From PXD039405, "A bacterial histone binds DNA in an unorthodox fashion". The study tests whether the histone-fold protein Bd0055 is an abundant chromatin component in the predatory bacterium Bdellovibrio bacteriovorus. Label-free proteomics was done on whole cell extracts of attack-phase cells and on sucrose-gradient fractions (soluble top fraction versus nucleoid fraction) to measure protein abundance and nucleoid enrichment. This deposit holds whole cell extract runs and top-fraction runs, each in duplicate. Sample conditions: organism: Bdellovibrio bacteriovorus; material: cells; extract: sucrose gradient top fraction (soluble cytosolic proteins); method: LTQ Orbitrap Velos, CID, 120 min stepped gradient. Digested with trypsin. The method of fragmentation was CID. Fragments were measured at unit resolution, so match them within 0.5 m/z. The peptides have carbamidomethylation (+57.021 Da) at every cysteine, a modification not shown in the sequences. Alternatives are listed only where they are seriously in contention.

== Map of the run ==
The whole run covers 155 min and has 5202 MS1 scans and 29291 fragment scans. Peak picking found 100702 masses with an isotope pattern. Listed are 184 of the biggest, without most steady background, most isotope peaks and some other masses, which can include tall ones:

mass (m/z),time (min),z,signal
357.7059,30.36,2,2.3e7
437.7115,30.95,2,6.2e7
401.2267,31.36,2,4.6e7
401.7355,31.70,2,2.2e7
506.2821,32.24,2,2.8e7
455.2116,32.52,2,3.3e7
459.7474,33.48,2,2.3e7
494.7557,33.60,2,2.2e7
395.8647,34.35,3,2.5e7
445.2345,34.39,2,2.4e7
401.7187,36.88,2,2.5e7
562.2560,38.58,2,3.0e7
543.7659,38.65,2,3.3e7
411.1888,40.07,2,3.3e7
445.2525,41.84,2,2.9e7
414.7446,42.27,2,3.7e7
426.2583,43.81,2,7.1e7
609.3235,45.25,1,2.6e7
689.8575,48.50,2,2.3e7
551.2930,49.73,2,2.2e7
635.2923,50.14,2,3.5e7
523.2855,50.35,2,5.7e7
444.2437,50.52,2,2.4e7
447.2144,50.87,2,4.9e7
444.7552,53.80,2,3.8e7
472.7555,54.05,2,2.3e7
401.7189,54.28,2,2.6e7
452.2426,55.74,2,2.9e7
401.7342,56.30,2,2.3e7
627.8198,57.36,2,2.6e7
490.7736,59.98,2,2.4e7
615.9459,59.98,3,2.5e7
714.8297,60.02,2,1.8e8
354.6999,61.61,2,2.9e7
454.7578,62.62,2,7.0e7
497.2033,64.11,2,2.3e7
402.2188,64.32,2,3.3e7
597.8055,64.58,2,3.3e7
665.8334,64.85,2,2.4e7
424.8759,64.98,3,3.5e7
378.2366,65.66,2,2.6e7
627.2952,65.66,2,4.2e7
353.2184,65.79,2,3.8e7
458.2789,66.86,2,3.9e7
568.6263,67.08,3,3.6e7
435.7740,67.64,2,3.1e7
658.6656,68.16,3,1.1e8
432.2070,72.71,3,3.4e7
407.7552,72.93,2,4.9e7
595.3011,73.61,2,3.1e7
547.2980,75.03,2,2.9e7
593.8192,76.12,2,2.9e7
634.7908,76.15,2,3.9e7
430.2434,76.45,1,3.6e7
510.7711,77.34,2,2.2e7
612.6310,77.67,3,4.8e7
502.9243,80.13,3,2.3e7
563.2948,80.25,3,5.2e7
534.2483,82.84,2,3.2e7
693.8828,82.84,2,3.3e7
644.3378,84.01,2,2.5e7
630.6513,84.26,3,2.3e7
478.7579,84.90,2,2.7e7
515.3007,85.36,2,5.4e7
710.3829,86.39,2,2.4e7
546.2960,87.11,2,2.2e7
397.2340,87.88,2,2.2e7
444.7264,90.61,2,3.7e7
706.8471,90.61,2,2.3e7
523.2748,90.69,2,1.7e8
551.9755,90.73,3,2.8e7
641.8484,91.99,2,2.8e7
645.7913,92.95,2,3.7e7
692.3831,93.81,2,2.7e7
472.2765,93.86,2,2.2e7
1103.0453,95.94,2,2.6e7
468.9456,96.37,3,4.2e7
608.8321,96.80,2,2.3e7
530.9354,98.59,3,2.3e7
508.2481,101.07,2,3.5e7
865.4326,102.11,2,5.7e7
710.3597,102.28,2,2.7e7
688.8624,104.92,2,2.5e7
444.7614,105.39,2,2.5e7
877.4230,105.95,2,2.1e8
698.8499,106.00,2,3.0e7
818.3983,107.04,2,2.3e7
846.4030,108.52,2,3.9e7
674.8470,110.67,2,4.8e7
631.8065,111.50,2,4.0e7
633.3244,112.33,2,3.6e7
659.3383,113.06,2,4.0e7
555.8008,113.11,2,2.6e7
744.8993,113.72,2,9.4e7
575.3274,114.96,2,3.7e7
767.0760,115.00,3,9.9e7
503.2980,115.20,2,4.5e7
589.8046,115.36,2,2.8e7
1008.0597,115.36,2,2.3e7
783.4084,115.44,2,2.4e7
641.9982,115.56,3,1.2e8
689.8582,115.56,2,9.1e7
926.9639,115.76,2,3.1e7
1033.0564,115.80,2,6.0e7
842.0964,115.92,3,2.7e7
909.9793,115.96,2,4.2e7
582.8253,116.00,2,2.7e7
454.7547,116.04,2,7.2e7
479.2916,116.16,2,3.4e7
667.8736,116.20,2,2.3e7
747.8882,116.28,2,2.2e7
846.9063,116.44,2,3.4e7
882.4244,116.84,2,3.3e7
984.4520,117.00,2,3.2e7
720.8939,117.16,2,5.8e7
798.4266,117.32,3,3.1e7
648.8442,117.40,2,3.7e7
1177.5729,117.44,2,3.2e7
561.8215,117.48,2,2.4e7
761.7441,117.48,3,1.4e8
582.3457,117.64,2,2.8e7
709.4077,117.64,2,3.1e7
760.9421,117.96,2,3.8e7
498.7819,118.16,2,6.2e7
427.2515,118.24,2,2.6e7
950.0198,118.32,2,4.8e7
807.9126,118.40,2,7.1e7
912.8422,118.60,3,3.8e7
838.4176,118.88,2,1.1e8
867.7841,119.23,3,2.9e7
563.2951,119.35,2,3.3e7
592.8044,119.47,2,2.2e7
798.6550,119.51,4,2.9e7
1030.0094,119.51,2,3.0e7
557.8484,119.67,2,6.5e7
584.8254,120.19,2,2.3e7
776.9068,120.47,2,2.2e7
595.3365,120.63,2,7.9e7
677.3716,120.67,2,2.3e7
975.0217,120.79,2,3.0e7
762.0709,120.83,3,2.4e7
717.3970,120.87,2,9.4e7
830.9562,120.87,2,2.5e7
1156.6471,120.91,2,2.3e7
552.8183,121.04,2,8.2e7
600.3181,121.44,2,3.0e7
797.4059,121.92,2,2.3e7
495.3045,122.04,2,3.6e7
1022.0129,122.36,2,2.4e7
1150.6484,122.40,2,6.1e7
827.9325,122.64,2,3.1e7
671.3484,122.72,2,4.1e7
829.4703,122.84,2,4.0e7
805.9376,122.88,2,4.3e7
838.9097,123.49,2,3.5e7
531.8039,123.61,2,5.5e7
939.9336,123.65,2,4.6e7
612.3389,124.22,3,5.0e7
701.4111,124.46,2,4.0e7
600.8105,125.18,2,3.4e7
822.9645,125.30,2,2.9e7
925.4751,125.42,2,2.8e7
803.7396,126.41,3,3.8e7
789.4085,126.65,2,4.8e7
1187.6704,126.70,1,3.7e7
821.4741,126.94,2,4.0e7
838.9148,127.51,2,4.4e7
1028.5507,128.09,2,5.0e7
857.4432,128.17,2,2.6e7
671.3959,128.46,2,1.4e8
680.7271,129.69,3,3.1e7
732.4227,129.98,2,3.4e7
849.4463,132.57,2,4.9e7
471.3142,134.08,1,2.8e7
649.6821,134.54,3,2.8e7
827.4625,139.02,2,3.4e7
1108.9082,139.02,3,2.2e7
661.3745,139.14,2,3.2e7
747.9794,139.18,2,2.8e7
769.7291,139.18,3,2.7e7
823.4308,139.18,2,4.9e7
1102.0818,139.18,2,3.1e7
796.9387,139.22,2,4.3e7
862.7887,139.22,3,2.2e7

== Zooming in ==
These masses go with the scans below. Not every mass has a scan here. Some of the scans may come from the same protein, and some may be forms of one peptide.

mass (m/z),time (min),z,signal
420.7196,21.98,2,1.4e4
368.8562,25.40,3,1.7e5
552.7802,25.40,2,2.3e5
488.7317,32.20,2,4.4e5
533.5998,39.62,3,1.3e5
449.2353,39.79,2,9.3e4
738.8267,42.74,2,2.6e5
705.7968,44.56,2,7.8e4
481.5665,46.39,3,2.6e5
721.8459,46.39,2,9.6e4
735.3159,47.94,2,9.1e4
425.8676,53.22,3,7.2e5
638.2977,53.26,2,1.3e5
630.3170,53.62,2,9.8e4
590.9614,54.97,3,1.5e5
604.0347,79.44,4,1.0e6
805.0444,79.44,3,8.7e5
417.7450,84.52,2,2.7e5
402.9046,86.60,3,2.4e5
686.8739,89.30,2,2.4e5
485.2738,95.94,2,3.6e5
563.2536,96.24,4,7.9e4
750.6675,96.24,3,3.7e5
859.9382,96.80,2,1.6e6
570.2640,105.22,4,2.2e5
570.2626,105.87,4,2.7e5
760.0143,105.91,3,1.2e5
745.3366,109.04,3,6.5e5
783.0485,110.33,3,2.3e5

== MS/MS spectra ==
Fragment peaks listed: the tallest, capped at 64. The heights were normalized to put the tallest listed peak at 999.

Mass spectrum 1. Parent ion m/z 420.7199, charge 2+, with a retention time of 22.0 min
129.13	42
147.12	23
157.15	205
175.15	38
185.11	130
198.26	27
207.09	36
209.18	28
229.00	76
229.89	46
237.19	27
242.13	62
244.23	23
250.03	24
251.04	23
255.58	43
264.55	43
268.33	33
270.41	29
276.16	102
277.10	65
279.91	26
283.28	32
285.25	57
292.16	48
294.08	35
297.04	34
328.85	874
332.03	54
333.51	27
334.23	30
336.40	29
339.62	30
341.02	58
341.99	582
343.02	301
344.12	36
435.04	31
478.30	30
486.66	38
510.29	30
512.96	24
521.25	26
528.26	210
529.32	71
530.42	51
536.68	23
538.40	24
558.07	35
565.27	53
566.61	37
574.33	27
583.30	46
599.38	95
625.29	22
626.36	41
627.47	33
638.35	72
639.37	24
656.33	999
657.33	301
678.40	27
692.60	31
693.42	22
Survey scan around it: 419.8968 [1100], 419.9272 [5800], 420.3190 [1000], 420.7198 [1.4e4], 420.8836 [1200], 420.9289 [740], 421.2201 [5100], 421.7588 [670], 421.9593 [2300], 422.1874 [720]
Fragment annotation:
m/z 175.15: y1 +R
m/z 276.16: y2 +T
m/z 528.26: y4 +DH
m/z 599.38: y5 +A
m/z 656.33: y6 +G
m/z 328.85: y6++
m/z 185.11: b2 +AI
m/z 242.13: b3 +G
m/z 565.27: b6 +ADH
m/z 510.29: y4-H2O
m/z 157.15: a2 or y1-H2O
m/z 529.32: y4 isotope
m/z 657.33: y6 isotope
ID: AIGADHTR 0.70
Protein: Dipeptide transport system permease protein (dppC, Q6MQU7), if the peptide is right

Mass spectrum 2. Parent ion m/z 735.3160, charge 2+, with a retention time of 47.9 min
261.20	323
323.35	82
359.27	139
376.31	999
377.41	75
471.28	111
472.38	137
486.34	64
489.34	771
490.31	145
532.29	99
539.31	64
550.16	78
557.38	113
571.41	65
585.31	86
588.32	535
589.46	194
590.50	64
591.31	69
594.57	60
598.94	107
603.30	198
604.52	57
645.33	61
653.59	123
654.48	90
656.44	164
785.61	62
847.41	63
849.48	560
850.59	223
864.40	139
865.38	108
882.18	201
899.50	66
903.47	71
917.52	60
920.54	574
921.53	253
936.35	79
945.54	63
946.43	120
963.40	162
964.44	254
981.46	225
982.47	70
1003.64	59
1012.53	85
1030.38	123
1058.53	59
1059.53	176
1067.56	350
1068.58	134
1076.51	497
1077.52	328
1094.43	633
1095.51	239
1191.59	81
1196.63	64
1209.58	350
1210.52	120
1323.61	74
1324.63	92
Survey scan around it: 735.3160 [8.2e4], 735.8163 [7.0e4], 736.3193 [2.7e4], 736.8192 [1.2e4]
Fragment annotation:
m/z 261.20: y2 +NK
m/z 376.31: y3 +D
m/z 489.34: y4 +I
m/z 588.32: y5 +V
m/z 849.48: y7 +NM[Oxidation]
m/z 920.54: y8 +A
m/z 1067.56: y9 +M[Oxidation]
m/z 1196.63: y10 +E
m/z 598.94: y10++
m/z 656.44: y11++ +D
m/z 550.16: b5
m/z 981.46: b9
m/z 1094.43: b10 +I
m/z 1209.58: b11 +D
m/z 1323.61: b12 +N
m/z 471.28: y4-H2O
m/z 472.38: y4-NH3
m/z 571.41: y5-NH3
m/z 903.47: y8-NH3
m/z 532.29: b5-H2O
m/z 603.30: b6-H2O
m/z 864.40: b8-H2O
m/z 963.40: b9-H2O
m/z 964.44: b9-NH3
m/z 1076.51: b10-H2O
m/z 1191.59: b11-H2O
m/z 359.27: y3-NH3 or y6-H2O++
m/z 377.41: y3 isotope
m/z 490.31: y4 isotope
m/z 589.46: y5 isotope
m/z 850.59: y7 isotope
m/z 921.53: y8 isotope
m/z 982.47: b9 isotope
m/z 1068.58: y9 isotope
m/z 1077.52: b10-H2O isotope
m/z 1095.51: b10 isotope
m/z 1210.52: b11 isotope
ID: GTDEM[Oxidation]ANM[Oxidation]VIDNK 0.99
Protein: NADH-quinone oxidoreductase subunit C/D (nuoC, Q6MIR5)

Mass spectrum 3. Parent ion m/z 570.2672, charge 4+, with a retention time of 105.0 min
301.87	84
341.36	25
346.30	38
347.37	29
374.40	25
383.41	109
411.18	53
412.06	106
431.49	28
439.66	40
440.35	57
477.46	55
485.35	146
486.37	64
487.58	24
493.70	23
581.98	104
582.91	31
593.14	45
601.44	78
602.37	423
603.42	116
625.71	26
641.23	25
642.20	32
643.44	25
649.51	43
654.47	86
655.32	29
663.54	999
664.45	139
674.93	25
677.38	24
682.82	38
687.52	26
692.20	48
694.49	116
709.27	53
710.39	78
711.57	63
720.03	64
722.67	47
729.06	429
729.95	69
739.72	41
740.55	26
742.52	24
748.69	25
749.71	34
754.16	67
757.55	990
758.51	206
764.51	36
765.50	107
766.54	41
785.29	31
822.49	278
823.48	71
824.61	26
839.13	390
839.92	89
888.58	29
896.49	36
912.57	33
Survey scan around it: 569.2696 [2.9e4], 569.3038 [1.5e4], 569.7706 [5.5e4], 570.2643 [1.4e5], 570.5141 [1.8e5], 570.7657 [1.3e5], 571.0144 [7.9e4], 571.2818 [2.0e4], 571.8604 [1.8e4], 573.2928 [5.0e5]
Fragment annotation:
m/z 602.37: y5
m/z 301.87: y5++
m/z 765.50: y6 +Y
m/z 383.41: y6++
m/z 822.49: y7 +G
m/z 412.06: y7++
m/z 581.98: b9++
m/z 663.54: b10++ +Y
m/z 729.06: b11++ +M
m/z 839.13: b13++ +GY
m/z 485.35: y4-H2O
m/z 654.47: b10-H2O++
m/z 757.55: b12++ or b6
m/z 486.37: y4-H2O isotope
m/z 603.42: y5 isotope
m/z 766.54: y6 isotope
m/z 823.48: y7 isotope
ID: KDERLDM[Oxidation]EEYMGYVENLK 0.90; alternatively KDERLDMEEYM[Oxidation]GYVENLK 0.05
Protein: HEPN domain-containing protein (Bd0786, Q6MPQ9)

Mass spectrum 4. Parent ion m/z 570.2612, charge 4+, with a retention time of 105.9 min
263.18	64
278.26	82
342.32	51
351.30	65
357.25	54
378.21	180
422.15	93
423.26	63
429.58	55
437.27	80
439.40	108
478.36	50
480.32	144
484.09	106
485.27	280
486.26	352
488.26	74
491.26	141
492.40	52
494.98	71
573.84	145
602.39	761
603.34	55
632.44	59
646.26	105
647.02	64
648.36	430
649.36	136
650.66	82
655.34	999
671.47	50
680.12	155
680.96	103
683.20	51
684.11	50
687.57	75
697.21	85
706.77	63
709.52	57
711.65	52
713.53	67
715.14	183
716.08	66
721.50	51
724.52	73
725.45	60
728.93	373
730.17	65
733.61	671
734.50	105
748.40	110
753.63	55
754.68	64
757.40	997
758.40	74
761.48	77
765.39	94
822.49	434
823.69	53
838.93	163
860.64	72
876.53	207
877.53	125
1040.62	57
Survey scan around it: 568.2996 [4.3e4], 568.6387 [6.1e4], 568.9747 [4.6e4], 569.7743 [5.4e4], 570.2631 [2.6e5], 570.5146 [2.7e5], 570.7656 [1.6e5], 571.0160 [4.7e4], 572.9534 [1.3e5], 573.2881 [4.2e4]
The same precursor as scan 3. A modification may sit on another residue here, which would move the fragments between the two sites. Recurring here: that scan's b11++, b13++, y5, y6 and y7.
Fragment annotation:
m/z 602.39: y5
m/z 765.39: y6 +Y
m/z 822.49: y7 +G
m/z 761.48: y12++
m/z 573.84: b9++
m/z 655.34: b10++ +Y
m/z 437.27: b10+++
m/z 728.93: b11++ +M[Oxidation]
m/z 838.93: b13++ +GY
m/z 357.25: y3-NH3
m/z 646.26: b10-H2O++
m/z 485.27: y4-H2O or y8++
m/z 486.26: b11+++ or y4-NH3
m/z 748.40: y6-NH3 or b12-H2O++
m/z 757.40: b6 or b12++
m/z 603.34: y5 isotope
ID: KDERLDMEEYM[Oxidation]GYVENLK 0.90
Protein: HEPN domain-containing protein (Bd0786, Q6MPQ9)

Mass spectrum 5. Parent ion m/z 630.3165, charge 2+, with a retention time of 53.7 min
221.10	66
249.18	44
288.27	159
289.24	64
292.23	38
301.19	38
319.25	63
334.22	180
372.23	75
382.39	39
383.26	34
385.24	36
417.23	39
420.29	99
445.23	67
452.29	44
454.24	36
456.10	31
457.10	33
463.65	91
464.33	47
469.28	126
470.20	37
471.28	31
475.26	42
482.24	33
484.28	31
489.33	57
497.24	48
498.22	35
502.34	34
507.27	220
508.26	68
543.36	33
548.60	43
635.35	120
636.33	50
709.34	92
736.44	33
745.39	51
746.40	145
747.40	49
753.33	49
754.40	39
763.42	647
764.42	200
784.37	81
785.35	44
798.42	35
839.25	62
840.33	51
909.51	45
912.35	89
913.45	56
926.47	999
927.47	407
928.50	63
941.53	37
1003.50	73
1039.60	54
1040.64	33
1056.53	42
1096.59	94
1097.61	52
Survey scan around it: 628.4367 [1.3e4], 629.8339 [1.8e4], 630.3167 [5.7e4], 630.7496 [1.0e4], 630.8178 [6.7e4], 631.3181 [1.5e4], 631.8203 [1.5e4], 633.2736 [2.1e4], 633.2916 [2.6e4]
Fragment annotation:
m/z 319.25: y3 +TAK
m/z 420.29: y4 +T
m/z 507.27: y5 +S
m/z 635.35: y6 +Q
m/z 763.42: y7 +Q
m/z 926.47: y8 +Y
m/z 463.65: y8++
m/z 1039.60: y9 +I
m/z 1096.59: y10 +G
m/z 221.10: b2 +YG
m/z 334.22: b3 +I
m/z 497.24: b4 +Y
m/z 753.33: b6 +QQ
m/z 941.53: b8 +ST
m/z 301.19: y3-H2O
m/z 489.33: y5-H2O
m/z 745.39: y7-H2O
m/z 746.40: y7-NH3
m/z 909.51: y8-NH3
m/z 736.44: b6-NH3
m/z 469.28: a4
m/z 508.26: y5 isotope
m/z 636.33: y6 isotope
m/z 747.40: y7-NH3 isotope
m/z 764.42: y7 isotope
m/z 927.47: y8 isotope
m/z 1040.64: y9 isotope
m/z 1097.61: y10 isotope
ID: YGIYQQSTTAK 0.99
Protein: Putative cell wall surface anchor family protein (Bd3267, Q6MIA0)

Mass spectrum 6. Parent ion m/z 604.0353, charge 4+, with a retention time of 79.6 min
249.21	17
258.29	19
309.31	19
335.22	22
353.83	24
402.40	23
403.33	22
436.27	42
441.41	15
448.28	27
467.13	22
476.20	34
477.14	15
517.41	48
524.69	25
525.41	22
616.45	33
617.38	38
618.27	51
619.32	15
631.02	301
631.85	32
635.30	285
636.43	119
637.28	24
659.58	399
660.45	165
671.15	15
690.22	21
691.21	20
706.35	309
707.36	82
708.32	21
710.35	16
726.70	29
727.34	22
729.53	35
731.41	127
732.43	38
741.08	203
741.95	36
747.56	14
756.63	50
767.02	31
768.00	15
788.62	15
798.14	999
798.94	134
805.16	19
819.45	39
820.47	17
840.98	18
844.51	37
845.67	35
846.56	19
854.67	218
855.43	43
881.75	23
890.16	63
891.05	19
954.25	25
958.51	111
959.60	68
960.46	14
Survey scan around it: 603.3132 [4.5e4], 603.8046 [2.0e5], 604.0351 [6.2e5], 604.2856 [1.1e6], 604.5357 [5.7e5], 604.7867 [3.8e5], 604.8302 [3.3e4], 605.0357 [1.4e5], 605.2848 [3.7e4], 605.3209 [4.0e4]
Fragment annotation:
m/z 436.27: y3 +CEK
m/z 635.30: y5 +QA
m/z 706.35: y6 +A
m/z 819.45: y7 +L
m/z 631.02: b11++
m/z 659.58: b12++ +G
m/z 798.14: b14++ +YN
m/z 854.67: b15++ +L
m/z 890.16: b16++ +A
m/z 617.38: y5-H2O
m/z 741.08: y13++ or b13++
m/z 636.43: y5 isotope
m/z 707.36: y6 isotope
m/z 820.47: y7 isotope
ID: HLSDNTQHDLVGYNLAQACEK 0.99
Protein: HEPN domain-containing protein (Bd0786, Q6MPQ9)

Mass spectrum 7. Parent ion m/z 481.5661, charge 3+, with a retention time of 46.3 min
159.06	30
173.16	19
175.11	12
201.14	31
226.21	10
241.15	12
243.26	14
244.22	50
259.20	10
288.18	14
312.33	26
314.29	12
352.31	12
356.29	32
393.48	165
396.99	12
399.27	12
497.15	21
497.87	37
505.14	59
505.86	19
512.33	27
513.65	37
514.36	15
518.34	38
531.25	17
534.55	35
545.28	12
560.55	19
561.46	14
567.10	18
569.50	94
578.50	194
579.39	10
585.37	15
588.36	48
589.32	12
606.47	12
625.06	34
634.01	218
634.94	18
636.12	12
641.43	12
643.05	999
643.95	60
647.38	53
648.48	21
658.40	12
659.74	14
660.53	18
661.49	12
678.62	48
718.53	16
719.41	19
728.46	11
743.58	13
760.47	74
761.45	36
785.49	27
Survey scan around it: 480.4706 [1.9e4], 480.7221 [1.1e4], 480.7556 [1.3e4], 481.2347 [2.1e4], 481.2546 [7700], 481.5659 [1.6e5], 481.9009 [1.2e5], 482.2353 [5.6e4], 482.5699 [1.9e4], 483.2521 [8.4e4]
Fragment annotation:
m/z 312.33: y2 +HR
m/z 512.33: y4 +TV
m/z 785.49: y7 +GSE
m/z 393.48: y7++
m/z 578.50: y10++ +EQL
m/z 643.05: y11++ +E
m/z 678.62: y12++ +A
m/z 159.06: b2 +SA
m/z 569.50: y10-H2O++
m/z 634.01: y11-H2O++
ID: SAEEQLGSETVHR 0.99
Protein: Uncharacterized protein (Bd0192, Q6MRA0)

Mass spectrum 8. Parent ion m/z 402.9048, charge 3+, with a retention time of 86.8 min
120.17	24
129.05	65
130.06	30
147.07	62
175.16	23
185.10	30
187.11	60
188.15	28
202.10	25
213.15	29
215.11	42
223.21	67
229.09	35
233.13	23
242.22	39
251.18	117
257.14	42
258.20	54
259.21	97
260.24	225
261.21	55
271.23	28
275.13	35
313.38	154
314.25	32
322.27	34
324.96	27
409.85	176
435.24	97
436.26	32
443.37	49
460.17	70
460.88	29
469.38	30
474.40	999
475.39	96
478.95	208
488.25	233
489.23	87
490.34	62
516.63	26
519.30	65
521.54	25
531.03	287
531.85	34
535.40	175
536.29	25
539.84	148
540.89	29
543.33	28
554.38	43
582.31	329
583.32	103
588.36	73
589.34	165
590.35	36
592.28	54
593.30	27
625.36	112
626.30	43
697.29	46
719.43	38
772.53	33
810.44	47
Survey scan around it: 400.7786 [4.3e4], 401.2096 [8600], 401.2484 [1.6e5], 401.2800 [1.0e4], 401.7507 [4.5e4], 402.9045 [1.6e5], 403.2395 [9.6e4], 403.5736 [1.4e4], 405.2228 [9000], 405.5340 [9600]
Fragment annotation:
m/z 147.07: y1 +K
m/z 260.24: y2 +L
m/z 488.25: y4 +VE
m/z 625.36: y5 +H
m/z 313.38: y5++
m/z 772.53: y6 +F
m/z 443.37: y7++ +L
m/z 478.95: y8++ +A
m/z 535.40: y9++ +L
m/z 251.18: b2 +HL
m/z 322.27: b3 +A
m/z 435.24: b4 +L
m/z 582.31: b5 +F
m/z 719.43: b6 +H
m/z 409.85: b7++ +V
m/z 474.40: b8++ +E
m/z 531.03: b9++ +L
m/z 129.05: y1-H2O
m/z 233.13: b2-H2O
m/z 223.21: a2
m/z 436.26: b4 isotope
m/z 489.23: y4 isotope
m/z 583.32: b5 isotope
m/z 626.30: y5 isotope
ID: HLALFHVELK 0.99
Protein: Uncharacterized protein (Bd0192, Q6MRA0)

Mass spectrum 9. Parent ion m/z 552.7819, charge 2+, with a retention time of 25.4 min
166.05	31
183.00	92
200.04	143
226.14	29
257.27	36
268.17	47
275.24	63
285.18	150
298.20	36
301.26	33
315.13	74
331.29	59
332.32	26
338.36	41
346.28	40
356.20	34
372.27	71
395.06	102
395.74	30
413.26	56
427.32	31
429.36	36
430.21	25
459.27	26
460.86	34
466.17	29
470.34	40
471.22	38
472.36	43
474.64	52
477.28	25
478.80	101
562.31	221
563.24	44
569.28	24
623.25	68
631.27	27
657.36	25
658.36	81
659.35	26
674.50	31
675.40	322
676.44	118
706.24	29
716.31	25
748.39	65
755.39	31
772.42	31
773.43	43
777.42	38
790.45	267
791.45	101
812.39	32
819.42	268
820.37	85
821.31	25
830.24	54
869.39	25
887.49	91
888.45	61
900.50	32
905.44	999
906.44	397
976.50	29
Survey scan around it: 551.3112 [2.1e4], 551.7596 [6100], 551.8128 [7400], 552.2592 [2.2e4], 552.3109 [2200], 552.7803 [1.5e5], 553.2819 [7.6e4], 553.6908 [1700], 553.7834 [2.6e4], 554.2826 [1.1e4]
Fragment annotation:
m/z 275.24: y2 +KK
m/z 346.28: y3 +A
m/z 562.31: y5 +DT
m/z 675.40: y6 +L
m/z 790.45: y7 +D
m/z 395.74: y7++
m/z 905.44: y8 +D
m/z 200.04: b2 +AQ
m/z 315.13: b3 +D
m/z 257.27: y2-H2O
m/z 429.36: y4-H2O
m/z 657.36: y6-H2O
m/z 772.42: y7-H2O
m/z 773.43: y7-NH3
m/z 887.49: y8-H2O
m/z 183.00: b2-NH3
m/z 298.20: b3-NH3
m/z 413.26: b4-NH3
m/z 812.39: b8-H2O
m/z 658.36: b6 or y6-NH3
m/z 563.24: y5 isotope
m/z 676.44: y6 isotope
m/z 791.45: y7 isotope
m/z 906.44: y8 isotope
ID: AQDDLDTAKK 0.99
Protein: HEPN domain-containing protein (Bd0786, Q6MPQ9)

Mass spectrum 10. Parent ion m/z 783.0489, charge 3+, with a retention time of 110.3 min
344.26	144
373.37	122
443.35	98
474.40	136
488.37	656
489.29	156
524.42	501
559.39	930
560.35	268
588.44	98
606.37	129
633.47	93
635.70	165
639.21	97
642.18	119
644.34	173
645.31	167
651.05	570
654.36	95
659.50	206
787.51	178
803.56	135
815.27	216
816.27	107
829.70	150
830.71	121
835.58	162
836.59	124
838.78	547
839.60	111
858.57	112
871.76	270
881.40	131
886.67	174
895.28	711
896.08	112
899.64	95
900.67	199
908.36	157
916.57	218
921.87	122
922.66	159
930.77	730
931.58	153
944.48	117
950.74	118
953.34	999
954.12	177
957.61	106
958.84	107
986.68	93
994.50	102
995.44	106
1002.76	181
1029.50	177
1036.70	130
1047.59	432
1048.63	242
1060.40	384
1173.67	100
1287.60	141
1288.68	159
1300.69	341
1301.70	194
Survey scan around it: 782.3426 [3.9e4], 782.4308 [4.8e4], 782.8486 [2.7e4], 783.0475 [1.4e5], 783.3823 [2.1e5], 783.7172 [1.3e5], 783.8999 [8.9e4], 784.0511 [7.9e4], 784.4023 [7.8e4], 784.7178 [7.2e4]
Fragment annotation:
m/z 488.37: y5
m/z 559.39: y6 +A
m/z 835.58: y8 +YI
m/z 1047.59: y10 +PD
m/z 524.42: y10++
m/z 815.27: y15++
m/z 871.76: y16++ +I
m/z 953.34: y17++ +Y
m/z 1002.76: y18++ +V
m/z 1060.40: y19++ +D
m/z 344.26: b3 +DLD
m/z 443.35: b4 +V
m/z 606.37: b5 +Y
m/z 957.61: b8 +ITH
m/z 1300.69: b11 +TNQ
m/z 651.05: b11++
m/z 838.78: b14++ +PDY
m/z 895.28: b15++ +I
m/z 930.77: b16++ +A
m/z 994.50: b18++ +GA
m/z 654.36: y7-H2O
m/z 588.44: y11++ or b5-H2O
m/z 489.29: y5 isotope
m/z 560.35: y6 isotope
m/z 1048.63: y10 isotope
m/z 1301.70: b11 isotope
ID: DLDVYITHTNQPDYIAGANAR 0.99
Protein: CUB domain-containing protein (Bd1247, Q6MNK4)

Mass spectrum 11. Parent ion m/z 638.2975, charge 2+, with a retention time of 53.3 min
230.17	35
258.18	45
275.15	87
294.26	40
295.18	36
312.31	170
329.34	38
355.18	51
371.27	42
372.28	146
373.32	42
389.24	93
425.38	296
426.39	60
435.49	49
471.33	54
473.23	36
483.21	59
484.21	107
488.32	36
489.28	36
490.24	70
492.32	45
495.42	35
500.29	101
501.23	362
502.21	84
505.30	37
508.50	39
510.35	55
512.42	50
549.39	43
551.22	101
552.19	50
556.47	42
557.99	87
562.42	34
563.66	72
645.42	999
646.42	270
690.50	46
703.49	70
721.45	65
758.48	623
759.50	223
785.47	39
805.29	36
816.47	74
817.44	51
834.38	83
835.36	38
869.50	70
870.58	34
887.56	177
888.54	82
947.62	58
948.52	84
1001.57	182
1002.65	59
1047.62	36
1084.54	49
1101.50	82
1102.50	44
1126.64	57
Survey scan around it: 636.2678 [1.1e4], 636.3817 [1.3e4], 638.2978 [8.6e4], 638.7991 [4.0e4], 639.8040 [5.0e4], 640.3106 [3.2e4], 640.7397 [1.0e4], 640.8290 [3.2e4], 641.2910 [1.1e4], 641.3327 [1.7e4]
Fragment annotation:
m/z 312.31: y2 +HR
m/z 425.38: y3 +L
m/z 645.42: y5 +GY
m/z 758.48: y6 +I
m/z 887.56: y7 +E
m/z 1001.57: y8 +N
m/z 275.15: b2 +CN
m/z 389.24: b3 +N
m/z 1101.50: b9
m/z 551.22: b9++
m/z 294.26: y2-H2O
m/z 869.50: y7-H2O
m/z 258.18: b2-NH3
m/z 371.27: b3-H2O
m/z 372.28: b3-NH3
m/z 500.29: b4-H2O
m/z 834.38: b7-NH3
m/z 1084.54: b9-NH3
m/z 490.24: a4
m/z 501.23: b4-NH3 or y8++
m/z 373.32: b3-NH3 isotope
m/z 426.39: y3 isotope
m/z 646.42: y5 isotope
m/z 759.50: y6 isotope
m/z 835.36: b7-NH3 isotope
m/z 888.54: y7 isotope
m/z 1002.65: y8 isotope
m/z 1102.50: b9 isotope
ID: CNNEIGYLHR 0.99
Protein: NADH-quinone oxidoreductase subunit C/D (nuoC, Q6MIR5)

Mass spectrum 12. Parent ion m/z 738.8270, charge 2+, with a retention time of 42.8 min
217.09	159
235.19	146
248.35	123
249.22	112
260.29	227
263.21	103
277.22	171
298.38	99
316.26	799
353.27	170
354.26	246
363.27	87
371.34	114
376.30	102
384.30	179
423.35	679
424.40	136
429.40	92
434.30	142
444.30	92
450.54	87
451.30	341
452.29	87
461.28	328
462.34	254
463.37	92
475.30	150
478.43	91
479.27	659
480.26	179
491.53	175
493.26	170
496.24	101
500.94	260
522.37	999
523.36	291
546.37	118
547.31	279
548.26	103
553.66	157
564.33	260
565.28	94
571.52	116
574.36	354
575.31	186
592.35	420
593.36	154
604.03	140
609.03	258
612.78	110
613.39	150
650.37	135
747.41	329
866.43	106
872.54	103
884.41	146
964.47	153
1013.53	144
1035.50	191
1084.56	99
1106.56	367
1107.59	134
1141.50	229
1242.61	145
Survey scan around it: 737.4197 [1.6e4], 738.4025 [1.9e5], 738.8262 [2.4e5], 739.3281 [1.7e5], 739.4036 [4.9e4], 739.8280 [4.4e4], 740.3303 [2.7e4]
Fragment annotation: none
ID: none found

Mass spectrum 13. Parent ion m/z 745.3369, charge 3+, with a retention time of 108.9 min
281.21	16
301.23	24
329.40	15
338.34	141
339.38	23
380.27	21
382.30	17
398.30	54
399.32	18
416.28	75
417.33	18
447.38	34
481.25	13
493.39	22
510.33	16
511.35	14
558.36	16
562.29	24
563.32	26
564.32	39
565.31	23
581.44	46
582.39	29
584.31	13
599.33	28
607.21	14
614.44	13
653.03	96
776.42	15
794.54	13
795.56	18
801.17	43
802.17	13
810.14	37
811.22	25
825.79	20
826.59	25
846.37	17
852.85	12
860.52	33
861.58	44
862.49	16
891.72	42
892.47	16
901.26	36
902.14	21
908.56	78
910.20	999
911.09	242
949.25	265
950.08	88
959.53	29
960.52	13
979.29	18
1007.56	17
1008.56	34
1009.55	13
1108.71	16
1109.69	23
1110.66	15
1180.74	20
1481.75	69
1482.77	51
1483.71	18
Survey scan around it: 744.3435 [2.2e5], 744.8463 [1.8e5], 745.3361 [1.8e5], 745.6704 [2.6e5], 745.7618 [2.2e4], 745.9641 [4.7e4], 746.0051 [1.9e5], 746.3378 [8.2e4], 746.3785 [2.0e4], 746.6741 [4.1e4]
Fragment annotation:
m/z 338.34: y2 +YR
m/z 959.53: y7
m/z 910.20: y15++
m/z 653.03: y16+++ +H
m/z 416.28: b3 +DYH
m/z 891.72: b15++
m/z 949.25: b16++ +D
m/z 398.30: b3-H2O
m/z 399.32: b3-H2O isotope
m/z 417.33: b3 isotope
m/z 960.52: y7 isotope
ID: DYHPTAFGRDDIYVMDYR 0.99
Protein: Dipeptide transport system permease protein (dppC, Q6MQU7)

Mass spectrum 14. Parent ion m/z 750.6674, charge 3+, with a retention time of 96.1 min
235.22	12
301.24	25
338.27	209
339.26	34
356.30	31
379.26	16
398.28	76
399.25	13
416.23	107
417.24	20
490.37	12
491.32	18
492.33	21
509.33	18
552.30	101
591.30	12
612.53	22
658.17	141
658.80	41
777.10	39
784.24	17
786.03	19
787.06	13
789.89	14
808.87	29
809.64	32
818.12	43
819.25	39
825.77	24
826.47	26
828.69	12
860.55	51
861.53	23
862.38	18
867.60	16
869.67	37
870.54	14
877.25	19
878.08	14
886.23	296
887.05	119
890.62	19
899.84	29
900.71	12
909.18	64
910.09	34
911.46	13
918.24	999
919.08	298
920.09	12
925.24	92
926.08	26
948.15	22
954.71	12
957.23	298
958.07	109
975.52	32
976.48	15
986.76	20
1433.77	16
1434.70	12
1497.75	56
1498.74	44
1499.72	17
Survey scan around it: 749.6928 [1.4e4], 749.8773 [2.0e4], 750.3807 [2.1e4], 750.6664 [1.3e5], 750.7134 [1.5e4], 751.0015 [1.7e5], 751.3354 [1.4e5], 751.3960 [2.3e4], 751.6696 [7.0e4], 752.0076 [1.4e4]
Relative to scan 13, the neutral mass is about 15.99 Da heavier. Recurring here: scan 13's b3 and y2. Moved by the same mass, divided by the ion's charge: that scan's b15++ to 899.84, b16++ to 957.23, y7 to 975.52, y15++ to 918.24, y16+++ to 658.17.
Fragment annotation:
m/z 338.27: y2 +YR
m/z 975.52: y7
m/z 869.67: y14++
m/z 918.24: y15++ +P
m/z 612.53: y15+++
m/z 986.76: y16++ +H
m/z 658.17: y16+++
m/z 416.23: b3 +DYH
m/z 899.84: b15++
m/z 957.23: b16++ +D
m/z 860.55: y14-H2O++
m/z 909.18: y15-H2O++
m/z 398.28: b3-H2O
m/z 948.15: b16-H2O++
m/z 399.25: b3-H2O isotope
m/z 417.24: b3 isotope
m/z 976.48: y7 isotope
ID: DYHPTAFGRDDIYVM[Oxidation]DYR 0.99
Protein: Dipeptide transport system permease protein (dppC, Q6MQU7)

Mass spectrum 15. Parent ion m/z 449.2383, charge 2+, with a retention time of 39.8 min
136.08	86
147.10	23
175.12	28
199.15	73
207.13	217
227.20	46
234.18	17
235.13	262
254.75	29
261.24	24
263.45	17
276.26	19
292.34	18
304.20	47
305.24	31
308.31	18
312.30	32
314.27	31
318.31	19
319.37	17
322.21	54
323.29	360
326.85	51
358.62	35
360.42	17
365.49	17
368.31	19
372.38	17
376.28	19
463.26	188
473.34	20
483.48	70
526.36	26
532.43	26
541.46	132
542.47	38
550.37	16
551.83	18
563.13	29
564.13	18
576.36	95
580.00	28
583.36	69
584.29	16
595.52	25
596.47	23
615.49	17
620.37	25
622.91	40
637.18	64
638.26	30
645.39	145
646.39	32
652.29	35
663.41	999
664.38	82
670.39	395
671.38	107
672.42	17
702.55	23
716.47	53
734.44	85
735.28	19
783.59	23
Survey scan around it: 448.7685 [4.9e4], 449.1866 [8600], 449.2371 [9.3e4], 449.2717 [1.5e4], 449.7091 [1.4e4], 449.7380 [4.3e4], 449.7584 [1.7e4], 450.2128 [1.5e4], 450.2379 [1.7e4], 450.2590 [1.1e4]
Fragment annotation:
m/z 147.10: y1 +K
m/z 234.18: y2 +S
m/z 305.24: y3 +A
m/z 463.26: y5 +SA
m/z 576.36: y6 +L
m/z 663.41: y7 +S
m/z 734.44: y8 +A
m/z 235.13: b2 +YA
m/z 322.21: b3 +S
m/z 664.38: b7
m/z 645.39: y7-H2O
m/z 323.29: y7-H2O++
m/z 716.47: y8-H2O
m/z 304.20: b3-H2O
m/z 207.13: a2
m/z 735.28: y8 isotope
ID: YASLSAASK 0.99
Protein: CUB domain-containing protein (Bd1247, Q6MNK4)

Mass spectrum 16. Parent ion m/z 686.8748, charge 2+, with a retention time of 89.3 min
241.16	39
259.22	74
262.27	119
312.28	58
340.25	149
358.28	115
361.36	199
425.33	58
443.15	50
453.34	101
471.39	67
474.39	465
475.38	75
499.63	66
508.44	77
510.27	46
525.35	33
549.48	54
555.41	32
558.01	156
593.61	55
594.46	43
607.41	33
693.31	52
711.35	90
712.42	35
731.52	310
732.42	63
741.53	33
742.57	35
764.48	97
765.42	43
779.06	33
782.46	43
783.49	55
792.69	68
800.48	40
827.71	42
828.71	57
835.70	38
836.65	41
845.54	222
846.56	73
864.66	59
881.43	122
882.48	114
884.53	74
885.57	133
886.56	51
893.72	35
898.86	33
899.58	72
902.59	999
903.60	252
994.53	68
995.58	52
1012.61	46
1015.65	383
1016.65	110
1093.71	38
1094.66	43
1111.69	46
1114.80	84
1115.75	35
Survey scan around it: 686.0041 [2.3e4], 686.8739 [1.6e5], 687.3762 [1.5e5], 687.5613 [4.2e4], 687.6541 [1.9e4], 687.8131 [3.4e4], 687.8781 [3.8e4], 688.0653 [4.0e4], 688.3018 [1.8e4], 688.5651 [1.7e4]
Fragment annotation:
m/z 262.27: y2 +SR
m/z 361.36: y3 +V
m/z 474.39: y4 +I
m/z 731.52: y7 +SAV
m/z 845.54: y8 +N
m/z 902.59: y9 +G
m/z 1015.65: y10 +L
m/z 508.44: y10++
m/z 1114.80: y11 +V
m/z 558.01: y11++
m/z 259.22: b2 +EE
m/z 358.28: b3 +V
m/z 471.39: b4 +L
m/z 800.48: b8
m/z 899.58: b9 +V
m/z 1012.61: b10 +I
m/z 1111.69: b11 +V
m/z 555.41: y5-H2O
m/z 884.53: y9-H2O
m/z 885.57: y9-NH3
m/z 241.16: b2-H2O
m/z 340.25: b3-H2O
m/z 453.34: b4-H2O
m/z 510.27: b5-H2O
m/z 711.35: b7-H2O
m/z 782.46: b8-H2O
m/z 783.49: b8-NH3
m/z 881.43: b9-H2O
m/z 994.53: b10-H2O
m/z 1093.71: b11-H2O
m/z 1094.66: b11-NH3
m/z 475.38: y4 isotope
m/z 732.42: y7 isotope
m/z 846.56: y8 isotope
m/z 886.56: y9-NH3 isotope
m/z 903.60: y9 isotope
m/z 1016.65: y10 isotope
m/z 1115.75: y11 isotope
ID: EEVLGNSAVIVSR 0.99
Protein: Uncharacterized protein (Bd0192, Q6MRA0)

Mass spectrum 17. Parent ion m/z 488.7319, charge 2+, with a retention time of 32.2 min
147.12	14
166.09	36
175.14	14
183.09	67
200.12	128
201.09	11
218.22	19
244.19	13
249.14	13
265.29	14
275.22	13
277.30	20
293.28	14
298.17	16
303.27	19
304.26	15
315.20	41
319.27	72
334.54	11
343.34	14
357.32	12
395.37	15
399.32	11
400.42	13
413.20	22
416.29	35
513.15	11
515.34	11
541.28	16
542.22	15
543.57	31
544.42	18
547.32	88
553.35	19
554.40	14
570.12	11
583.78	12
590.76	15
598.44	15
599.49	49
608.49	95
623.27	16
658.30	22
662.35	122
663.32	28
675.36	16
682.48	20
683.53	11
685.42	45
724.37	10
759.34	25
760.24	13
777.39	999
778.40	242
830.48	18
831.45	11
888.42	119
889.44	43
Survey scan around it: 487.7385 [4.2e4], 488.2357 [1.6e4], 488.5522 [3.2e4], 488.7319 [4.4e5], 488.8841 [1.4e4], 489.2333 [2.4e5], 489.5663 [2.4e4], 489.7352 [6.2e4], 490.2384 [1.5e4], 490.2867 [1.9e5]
Relative to scan 9, this peptide measures about 128.10 Da lighter. The peaks in common include scan 9's b2 and b3. Moved by the same mass: scan 9's y6 to 547.32 (y5 here), y7 to 662.35 (y6 here), y8 to 777.39 (y7 here).
Fragment annotation:
m/z 319.27: y3 +TAK
m/z 547.32: y5 +LD
m/z 662.35: y6 +D
m/z 777.39: y7 +D
m/z 200.12: b2 +AQ
m/z 315.20: b3 +D
m/z 658.30: b6 +DLD
m/z 416.29: y4-H2O
m/z 888.42: y8-NH3
m/z 183.09: b2-NH3
m/z 413.20: b4-NH3
m/z 663.32: y6 isotope
m/z 778.40: y7 isotope
m/z 889.44: y8-NH3 isotope
ID: AQDDLDTAK 0.99
Protein: HEPN domain-containing protein (Bd0786, Q6MPQ9)

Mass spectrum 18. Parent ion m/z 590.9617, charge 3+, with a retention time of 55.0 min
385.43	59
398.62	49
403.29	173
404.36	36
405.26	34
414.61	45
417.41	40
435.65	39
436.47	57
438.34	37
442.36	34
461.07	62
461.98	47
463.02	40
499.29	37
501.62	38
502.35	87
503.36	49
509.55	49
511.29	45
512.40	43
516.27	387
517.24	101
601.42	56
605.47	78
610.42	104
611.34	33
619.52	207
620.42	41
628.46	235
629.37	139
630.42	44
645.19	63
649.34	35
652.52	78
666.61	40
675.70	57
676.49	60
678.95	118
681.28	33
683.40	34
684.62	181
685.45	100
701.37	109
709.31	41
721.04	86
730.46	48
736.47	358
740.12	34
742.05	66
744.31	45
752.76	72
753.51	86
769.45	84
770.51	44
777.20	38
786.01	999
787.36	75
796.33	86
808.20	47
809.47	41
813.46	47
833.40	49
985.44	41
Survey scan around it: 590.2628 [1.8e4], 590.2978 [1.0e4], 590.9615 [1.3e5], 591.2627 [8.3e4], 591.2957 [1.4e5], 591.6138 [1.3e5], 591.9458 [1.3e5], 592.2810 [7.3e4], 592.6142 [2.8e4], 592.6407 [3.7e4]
Fragment annotation:
m/z 403.29: y4
m/z 516.27: y5 +I
m/z 629.37: y6 +L
m/z 730.46: y7 +T
m/z 787.36: y8 +G
m/z 610.42: b6
m/z 681.28: b7 +A
m/z 796.33: b8 +D
m/z 628.46: b13++
m/z 499.29: y5-NH3
m/z 769.45: y8-H2O
m/z 619.52: b13-H2O++
m/z 404.36: y4 isotope
m/z 517.24: y5 isotope
m/z 630.42: y6 isotope
ID: LGHNSTADSTGTLINGGR 0.99
Protein: CUB domain-containing protein (Bd1247, Q6MNK4)

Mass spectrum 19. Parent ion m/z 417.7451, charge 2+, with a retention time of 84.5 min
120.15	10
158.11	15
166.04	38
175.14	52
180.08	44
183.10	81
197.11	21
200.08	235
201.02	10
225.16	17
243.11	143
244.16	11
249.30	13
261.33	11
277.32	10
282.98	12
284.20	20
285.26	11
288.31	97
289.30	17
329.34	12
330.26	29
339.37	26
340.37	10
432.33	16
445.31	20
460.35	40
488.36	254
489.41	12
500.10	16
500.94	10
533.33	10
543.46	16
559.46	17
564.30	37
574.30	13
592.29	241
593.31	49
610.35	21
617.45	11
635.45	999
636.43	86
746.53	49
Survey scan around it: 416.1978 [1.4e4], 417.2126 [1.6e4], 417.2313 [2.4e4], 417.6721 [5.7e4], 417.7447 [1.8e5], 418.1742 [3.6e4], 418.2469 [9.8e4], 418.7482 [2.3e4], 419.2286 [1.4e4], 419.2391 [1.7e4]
Fragment annotation:
m/z 175.14: y1 +R
m/z 288.31: y2 +L
m/z 488.36: y4 +LS
m/z 635.45: y5 +F
m/z 200.08: b2 +AQ
m/z 460.35: b4 +FL
m/z 746.53: y6-NH3
m/z 183.10: b2-NH3
m/z 330.26: b3-NH3
m/z 489.41: y4 isotope
m/z 636.43: y5 isotope
ID: AQFLSLR 0.99
Protein: Dipeptide transport system permease protein (dppC, Q6MQU7)

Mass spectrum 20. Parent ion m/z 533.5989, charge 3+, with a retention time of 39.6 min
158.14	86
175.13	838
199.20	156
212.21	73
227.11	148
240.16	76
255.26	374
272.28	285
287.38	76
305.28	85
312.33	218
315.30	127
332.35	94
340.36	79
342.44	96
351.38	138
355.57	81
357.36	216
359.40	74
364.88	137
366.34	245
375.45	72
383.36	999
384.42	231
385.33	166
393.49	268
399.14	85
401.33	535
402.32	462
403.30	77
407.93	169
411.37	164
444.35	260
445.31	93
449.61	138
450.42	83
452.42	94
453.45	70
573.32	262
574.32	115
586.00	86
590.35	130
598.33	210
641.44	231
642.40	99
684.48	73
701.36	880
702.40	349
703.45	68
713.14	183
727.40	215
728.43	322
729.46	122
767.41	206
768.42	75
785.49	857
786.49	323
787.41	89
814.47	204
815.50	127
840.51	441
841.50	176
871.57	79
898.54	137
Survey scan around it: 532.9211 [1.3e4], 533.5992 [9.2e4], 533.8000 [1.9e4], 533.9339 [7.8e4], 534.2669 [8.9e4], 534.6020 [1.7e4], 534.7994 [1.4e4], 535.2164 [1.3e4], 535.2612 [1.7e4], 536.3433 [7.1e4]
Relative to scan 7, the neutral mass is about 156.10 Da heavier. Shared peaks include scan 7's y2, y7 and y7++. Shifted by that mass: that scan's b2 to 315.30 (b3 here).
Fragment annotation:
m/z 175.13: y1 +R
m/z 312.33: y2 +H
m/z 411.37: y3 +V
m/z 641.44: y5 +ET
m/z 728.43: y6 +S
m/z 364.88: y6++
m/z 785.49: y7 +G
m/z 393.49: y7++
m/z 898.54: y8 +L
m/z 315.30: b3 +RSA
m/z 444.35: b4 +E
m/z 573.32: b5 +E
m/z 701.36: b6 +Q
m/z 351.38: b6++
m/z 814.47: b7 +L
m/z 407.93: b7++
m/z 871.57: b8 +G
m/z 684.48: b6-NH3
m/z 586.00: b11-H2O++
m/z 158.14: y1-NH3 or b3++
m/z 713.14: b13++ or y13-H2O++
m/z 445.31: b4 isotope
m/z 574.32: b5 isotope
m/z 642.40: y5 isotope
m/z 702.40: b6 isotope
m/z 729.46: y6 isotope
m/z 786.49: y7 isotope
m/z 815.50: b7 isotope
ID: RSAEEQLGSETVHR 0.99
Protein: Uncharacterized protein (Bd0192, Q6MRA0)

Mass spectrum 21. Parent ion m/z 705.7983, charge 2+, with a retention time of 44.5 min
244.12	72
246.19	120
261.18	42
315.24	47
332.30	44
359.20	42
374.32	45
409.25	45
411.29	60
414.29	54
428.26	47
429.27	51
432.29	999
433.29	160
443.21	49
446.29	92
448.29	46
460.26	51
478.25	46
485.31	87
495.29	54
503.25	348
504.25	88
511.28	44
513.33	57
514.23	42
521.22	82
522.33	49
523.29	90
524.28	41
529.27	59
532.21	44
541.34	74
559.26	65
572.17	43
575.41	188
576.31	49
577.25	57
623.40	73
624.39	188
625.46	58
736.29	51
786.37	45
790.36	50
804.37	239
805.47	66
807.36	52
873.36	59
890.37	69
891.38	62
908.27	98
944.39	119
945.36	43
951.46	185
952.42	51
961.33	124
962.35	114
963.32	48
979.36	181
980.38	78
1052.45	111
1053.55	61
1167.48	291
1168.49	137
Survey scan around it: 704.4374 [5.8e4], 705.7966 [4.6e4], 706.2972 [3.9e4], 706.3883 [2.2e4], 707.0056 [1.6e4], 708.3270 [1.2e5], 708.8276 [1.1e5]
Fragment annotation:
m/z 432.29: y4
m/z 503.25: y5 +A
m/z 804.37: y8 +EAT
m/z 951.46: y9 +M[Oxidation]
m/z 1052.45: y10 +T
m/z 1167.48: y11 +D
m/z 244.12: b2 +NE
m/z 359.20: b3 +D
m/z 460.26: b4 +T
m/z 736.29: b6 +M[Oxidation]E
m/z 807.36: b7 +A
m/z 908.27: b8 +T
m/z 979.36: b9 +A
m/z 261.18: y2-NH3
m/z 414.29: y4-H2O
m/z 485.31: y5-H2O
m/z 786.37: y8-H2O
m/z 575.41: y11-H2O++
m/z 443.21: b4-NH3
m/z 890.37: b8-H2O
m/z 961.33: b9-H2O
m/z 433.29: y4 isotope
m/z 504.25: y5 isotope
m/z 805.47: y8 isotope
m/z 952.42: y9 isotope
m/z 980.38: b9 isotope
m/z 1053.55: y10 isotope
m/z 1168.49: y11 isotope
ID: NEDTM[Oxidation]EATAPGMK 0.99
Protein: Uncharacterized protein (Bd0192, Q6MRA0)

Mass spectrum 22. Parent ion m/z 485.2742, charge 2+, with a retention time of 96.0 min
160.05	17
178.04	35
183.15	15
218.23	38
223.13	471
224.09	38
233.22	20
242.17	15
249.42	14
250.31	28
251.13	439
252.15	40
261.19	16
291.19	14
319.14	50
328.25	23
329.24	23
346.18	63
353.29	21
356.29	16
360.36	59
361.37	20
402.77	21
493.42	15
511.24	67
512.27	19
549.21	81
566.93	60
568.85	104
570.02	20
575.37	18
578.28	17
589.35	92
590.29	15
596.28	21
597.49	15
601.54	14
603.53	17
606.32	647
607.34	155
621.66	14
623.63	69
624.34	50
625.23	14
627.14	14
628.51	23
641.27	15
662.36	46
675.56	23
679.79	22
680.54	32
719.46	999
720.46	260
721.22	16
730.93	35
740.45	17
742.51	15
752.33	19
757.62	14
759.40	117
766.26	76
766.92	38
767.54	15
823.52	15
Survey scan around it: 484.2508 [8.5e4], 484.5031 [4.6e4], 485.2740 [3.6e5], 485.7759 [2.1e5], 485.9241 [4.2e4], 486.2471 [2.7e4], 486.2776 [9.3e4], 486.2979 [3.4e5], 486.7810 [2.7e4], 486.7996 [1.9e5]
Fragment annotation:
m/z 218.23: y2 +AK
m/z 606.32: y5 +FLQ
m/z 719.46: y6 +L
m/z 360.36: y6++
m/z 251.13: b2 +SY
m/z 511.24: b4 +LF
m/z 624.34: b5 +L
m/z 328.25: y3-H2O
m/z 329.24: y3-NH3
m/z 589.35: y5-NH3
m/z 233.22: b2-H2O
m/z 223.13: a2
m/z 512.27: b4 isotope
m/z 590.29: y5-NH3 isotope
m/z 607.34: y5 isotope
m/z 625.23: b5 isotope
m/z 720.46: y6 isotope
ID: SYLFLQAK 0.99
Protein: CUB domain-containing protein (Bd1247, Q6MNK4)

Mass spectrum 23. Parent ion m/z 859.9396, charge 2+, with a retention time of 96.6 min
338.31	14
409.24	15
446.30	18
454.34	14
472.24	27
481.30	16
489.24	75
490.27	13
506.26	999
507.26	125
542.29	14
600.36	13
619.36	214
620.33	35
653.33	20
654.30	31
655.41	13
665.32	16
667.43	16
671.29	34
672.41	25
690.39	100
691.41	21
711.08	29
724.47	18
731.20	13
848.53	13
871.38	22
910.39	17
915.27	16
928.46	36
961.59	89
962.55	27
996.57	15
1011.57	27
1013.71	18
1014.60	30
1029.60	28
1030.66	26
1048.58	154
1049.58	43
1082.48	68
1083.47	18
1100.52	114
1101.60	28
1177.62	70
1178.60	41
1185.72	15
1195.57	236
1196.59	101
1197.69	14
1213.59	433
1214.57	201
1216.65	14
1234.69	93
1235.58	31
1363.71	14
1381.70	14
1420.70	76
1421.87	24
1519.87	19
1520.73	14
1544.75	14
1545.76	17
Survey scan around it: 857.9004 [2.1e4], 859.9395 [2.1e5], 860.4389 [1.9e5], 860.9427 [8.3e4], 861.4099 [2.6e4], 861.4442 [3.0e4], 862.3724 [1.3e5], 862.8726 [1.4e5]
Fragment annotation:
m/z 409.24: y3 +AYR
m/z 506.26: y4 +P
m/z 619.36: y5 +I
m/z 690.39: y6 +A
m/z 961.59: y9 +IGT
m/z 1048.58: y10 +S
m/z 1177.62: y11 +E
m/z 1234.69: y12 +G
m/z 1420.70: y14 +GE
m/z 711.08: y14++
m/z 671.29: b7
m/z 871.38: b9 +SI
m/z 928.46: b10 +G
m/z 1029.60: b11 +T
m/z 1100.52: b12 +A
m/z 1213.59: b13 +I
m/z 1381.70: b15 +PA
m/z 1544.75: b16 +Y
m/z 489.24: y4-NH3
m/z 472.24: y9-H2O++
m/z 653.33: b7-H2O
m/z 654.30: b7-NH3
m/z 1011.57: b11-H2O
m/z 1082.48: b12-H2O
m/z 1195.57: b13-H2O
m/z 490.27: y4-NH3 isotope
m/z 507.26: y4 isotope
m/z 620.33: y5 isotope
m/z 655.41: b7-NH3 isotope
m/z 691.41: y6 isotope
m/z 962.55: y9 isotope
m/z 1049.58: y10 isotope
m/z 1101.60: b12 isotope
m/z 1178.60: y11 isotope
m/z 1214.57: b13 isotope
m/z 1235.58: y12 isotope
m/z 1421.87: y14 isotope
ID: AQVGEGESIGTAIPAYR 0.99
Protein: NADH-quinone oxidoreductase subunit C/D (nuoC, Q6MIR5)

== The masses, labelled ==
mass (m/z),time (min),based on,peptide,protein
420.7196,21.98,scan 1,AIGADHTR (uncertain),"dppC, if the peptide is right"
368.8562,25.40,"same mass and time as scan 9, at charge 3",AQDDLDTAKK,HEPN domain-containing protein (Q6MPQ9)
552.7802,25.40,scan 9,AQDDLDTAKK,HEPN domain-containing protein (Q6MPQ9)
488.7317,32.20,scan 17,AQDDLDTAK,HEPN domain-containing protein (Q6MPQ9)
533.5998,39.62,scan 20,RSAEEQLGSETVHR,Uncharacterized protein (Q6MRA0)
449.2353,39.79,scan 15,YASLSAASK,CUB domain-containing protein (Q6MNK4)
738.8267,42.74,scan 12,not assigned,-
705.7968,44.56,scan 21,NEDTM[Oxidation]EATAPGMK,Uncharacterized protein (Q6MRA0)
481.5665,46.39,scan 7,SAEEQLGSETVHR,Uncharacterized protein (Q6MRA0)
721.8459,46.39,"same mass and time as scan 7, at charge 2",SAEEQLGSETVHR,Uncharacterized protein (Q6MRA0)
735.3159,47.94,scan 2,GTDEM[Oxidation]ANM[Oxidation]VIDNK,nuoC
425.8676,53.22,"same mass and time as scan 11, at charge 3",CNNEIGYLHR,nuoC
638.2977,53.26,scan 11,CNNEIGYLHR,nuoC
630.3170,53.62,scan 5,YGIYQQSTTAK,Putative cell wall surface anchor family protein (Q6MIA0)
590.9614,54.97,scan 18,LGHNSTADSTGTLINGGR,CUB domain-containing protein (Q6MNK4)
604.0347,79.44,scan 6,HLSDNTQHDLVGYNLAQACEK,HEPN domain-containing protein (Q6MPQ9)
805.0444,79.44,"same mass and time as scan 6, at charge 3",HLSDNTQHDLVGYNLAQACEK,HEPN domain-containing protein (Q6MPQ9)
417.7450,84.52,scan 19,AQFLSLR,dppC
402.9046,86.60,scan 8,HLALFHVELK,Uncharacterized protein (Q6MRA0)
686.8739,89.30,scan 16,EEVLGNSAVIVSR,Uncharacterized protein (Q6MRA0)
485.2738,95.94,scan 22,SYLFLQAK,CUB domain-containing protein (Q6MNK4)
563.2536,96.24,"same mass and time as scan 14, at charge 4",DYHPTAFGRDDIYVM[Oxidation]DYR,dppC
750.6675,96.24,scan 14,DYHPTAFGRDDIYVM[Oxidation]DYR,dppC
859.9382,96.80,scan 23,AQVGEGESIGTAIPAYR,nuoC
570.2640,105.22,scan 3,KDERLDM[Oxidation]EEYMGYVENLK (site uncertain),HEPN domain-containing protein (Q6MPQ9)
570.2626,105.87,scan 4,KDERLDMEEYM[Oxidation]GYVENLK,HEPN domain-containing protein (Q6MPQ9)
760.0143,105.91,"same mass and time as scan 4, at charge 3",KDERLDMEEYM[Oxidation]GYVENLK,HEPN domain-containing protein (Q6MPQ9)
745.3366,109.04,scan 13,DYHPTAFGRDDIYVMDYR,dppC
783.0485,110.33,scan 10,DLDVYITHTNQPDYIAGANAR,CUB domain-containing protein (Q6MNK4)

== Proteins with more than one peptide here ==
- Scans 2, 11 and 23: 3 peptides of NADH-quinone oxidoreductase subunit C/D (nuoC, Q6MIR5). These scans cover residues 88-104, 206-215 and 351-363 of its 560 residues.
- Scans 3, 4, 6, 9 and 17: 4 peptides of HEPN domain-containing protein (Bd0786, Q6MPQ9). These scans cover residues 12-42 and 100-117 of its 127 residues.
- Scans 7, 8, 16, 20 and 21: 5 peptides of Uncharacterized protein (Bd0192, Q6MRA0). These scans cover residues 48-57 and 143-182 of its 185 residues.
- Scans 10, 15, 18 and 22: 4 peptides of CUB domain-containing protein (Bd1247, Q6MNK4). These scans cover residues 199-206, 799-807, 879-899 and 1450-1467 of its 1595 residues.
- Scans 13, 14 and 19: 2 peptides of Dipeptide transport system permease protein (dppC, Q6MQU7). These scans cover residues 66-83 and 223-229 of its 339 residues. Scan 1 may belong here too.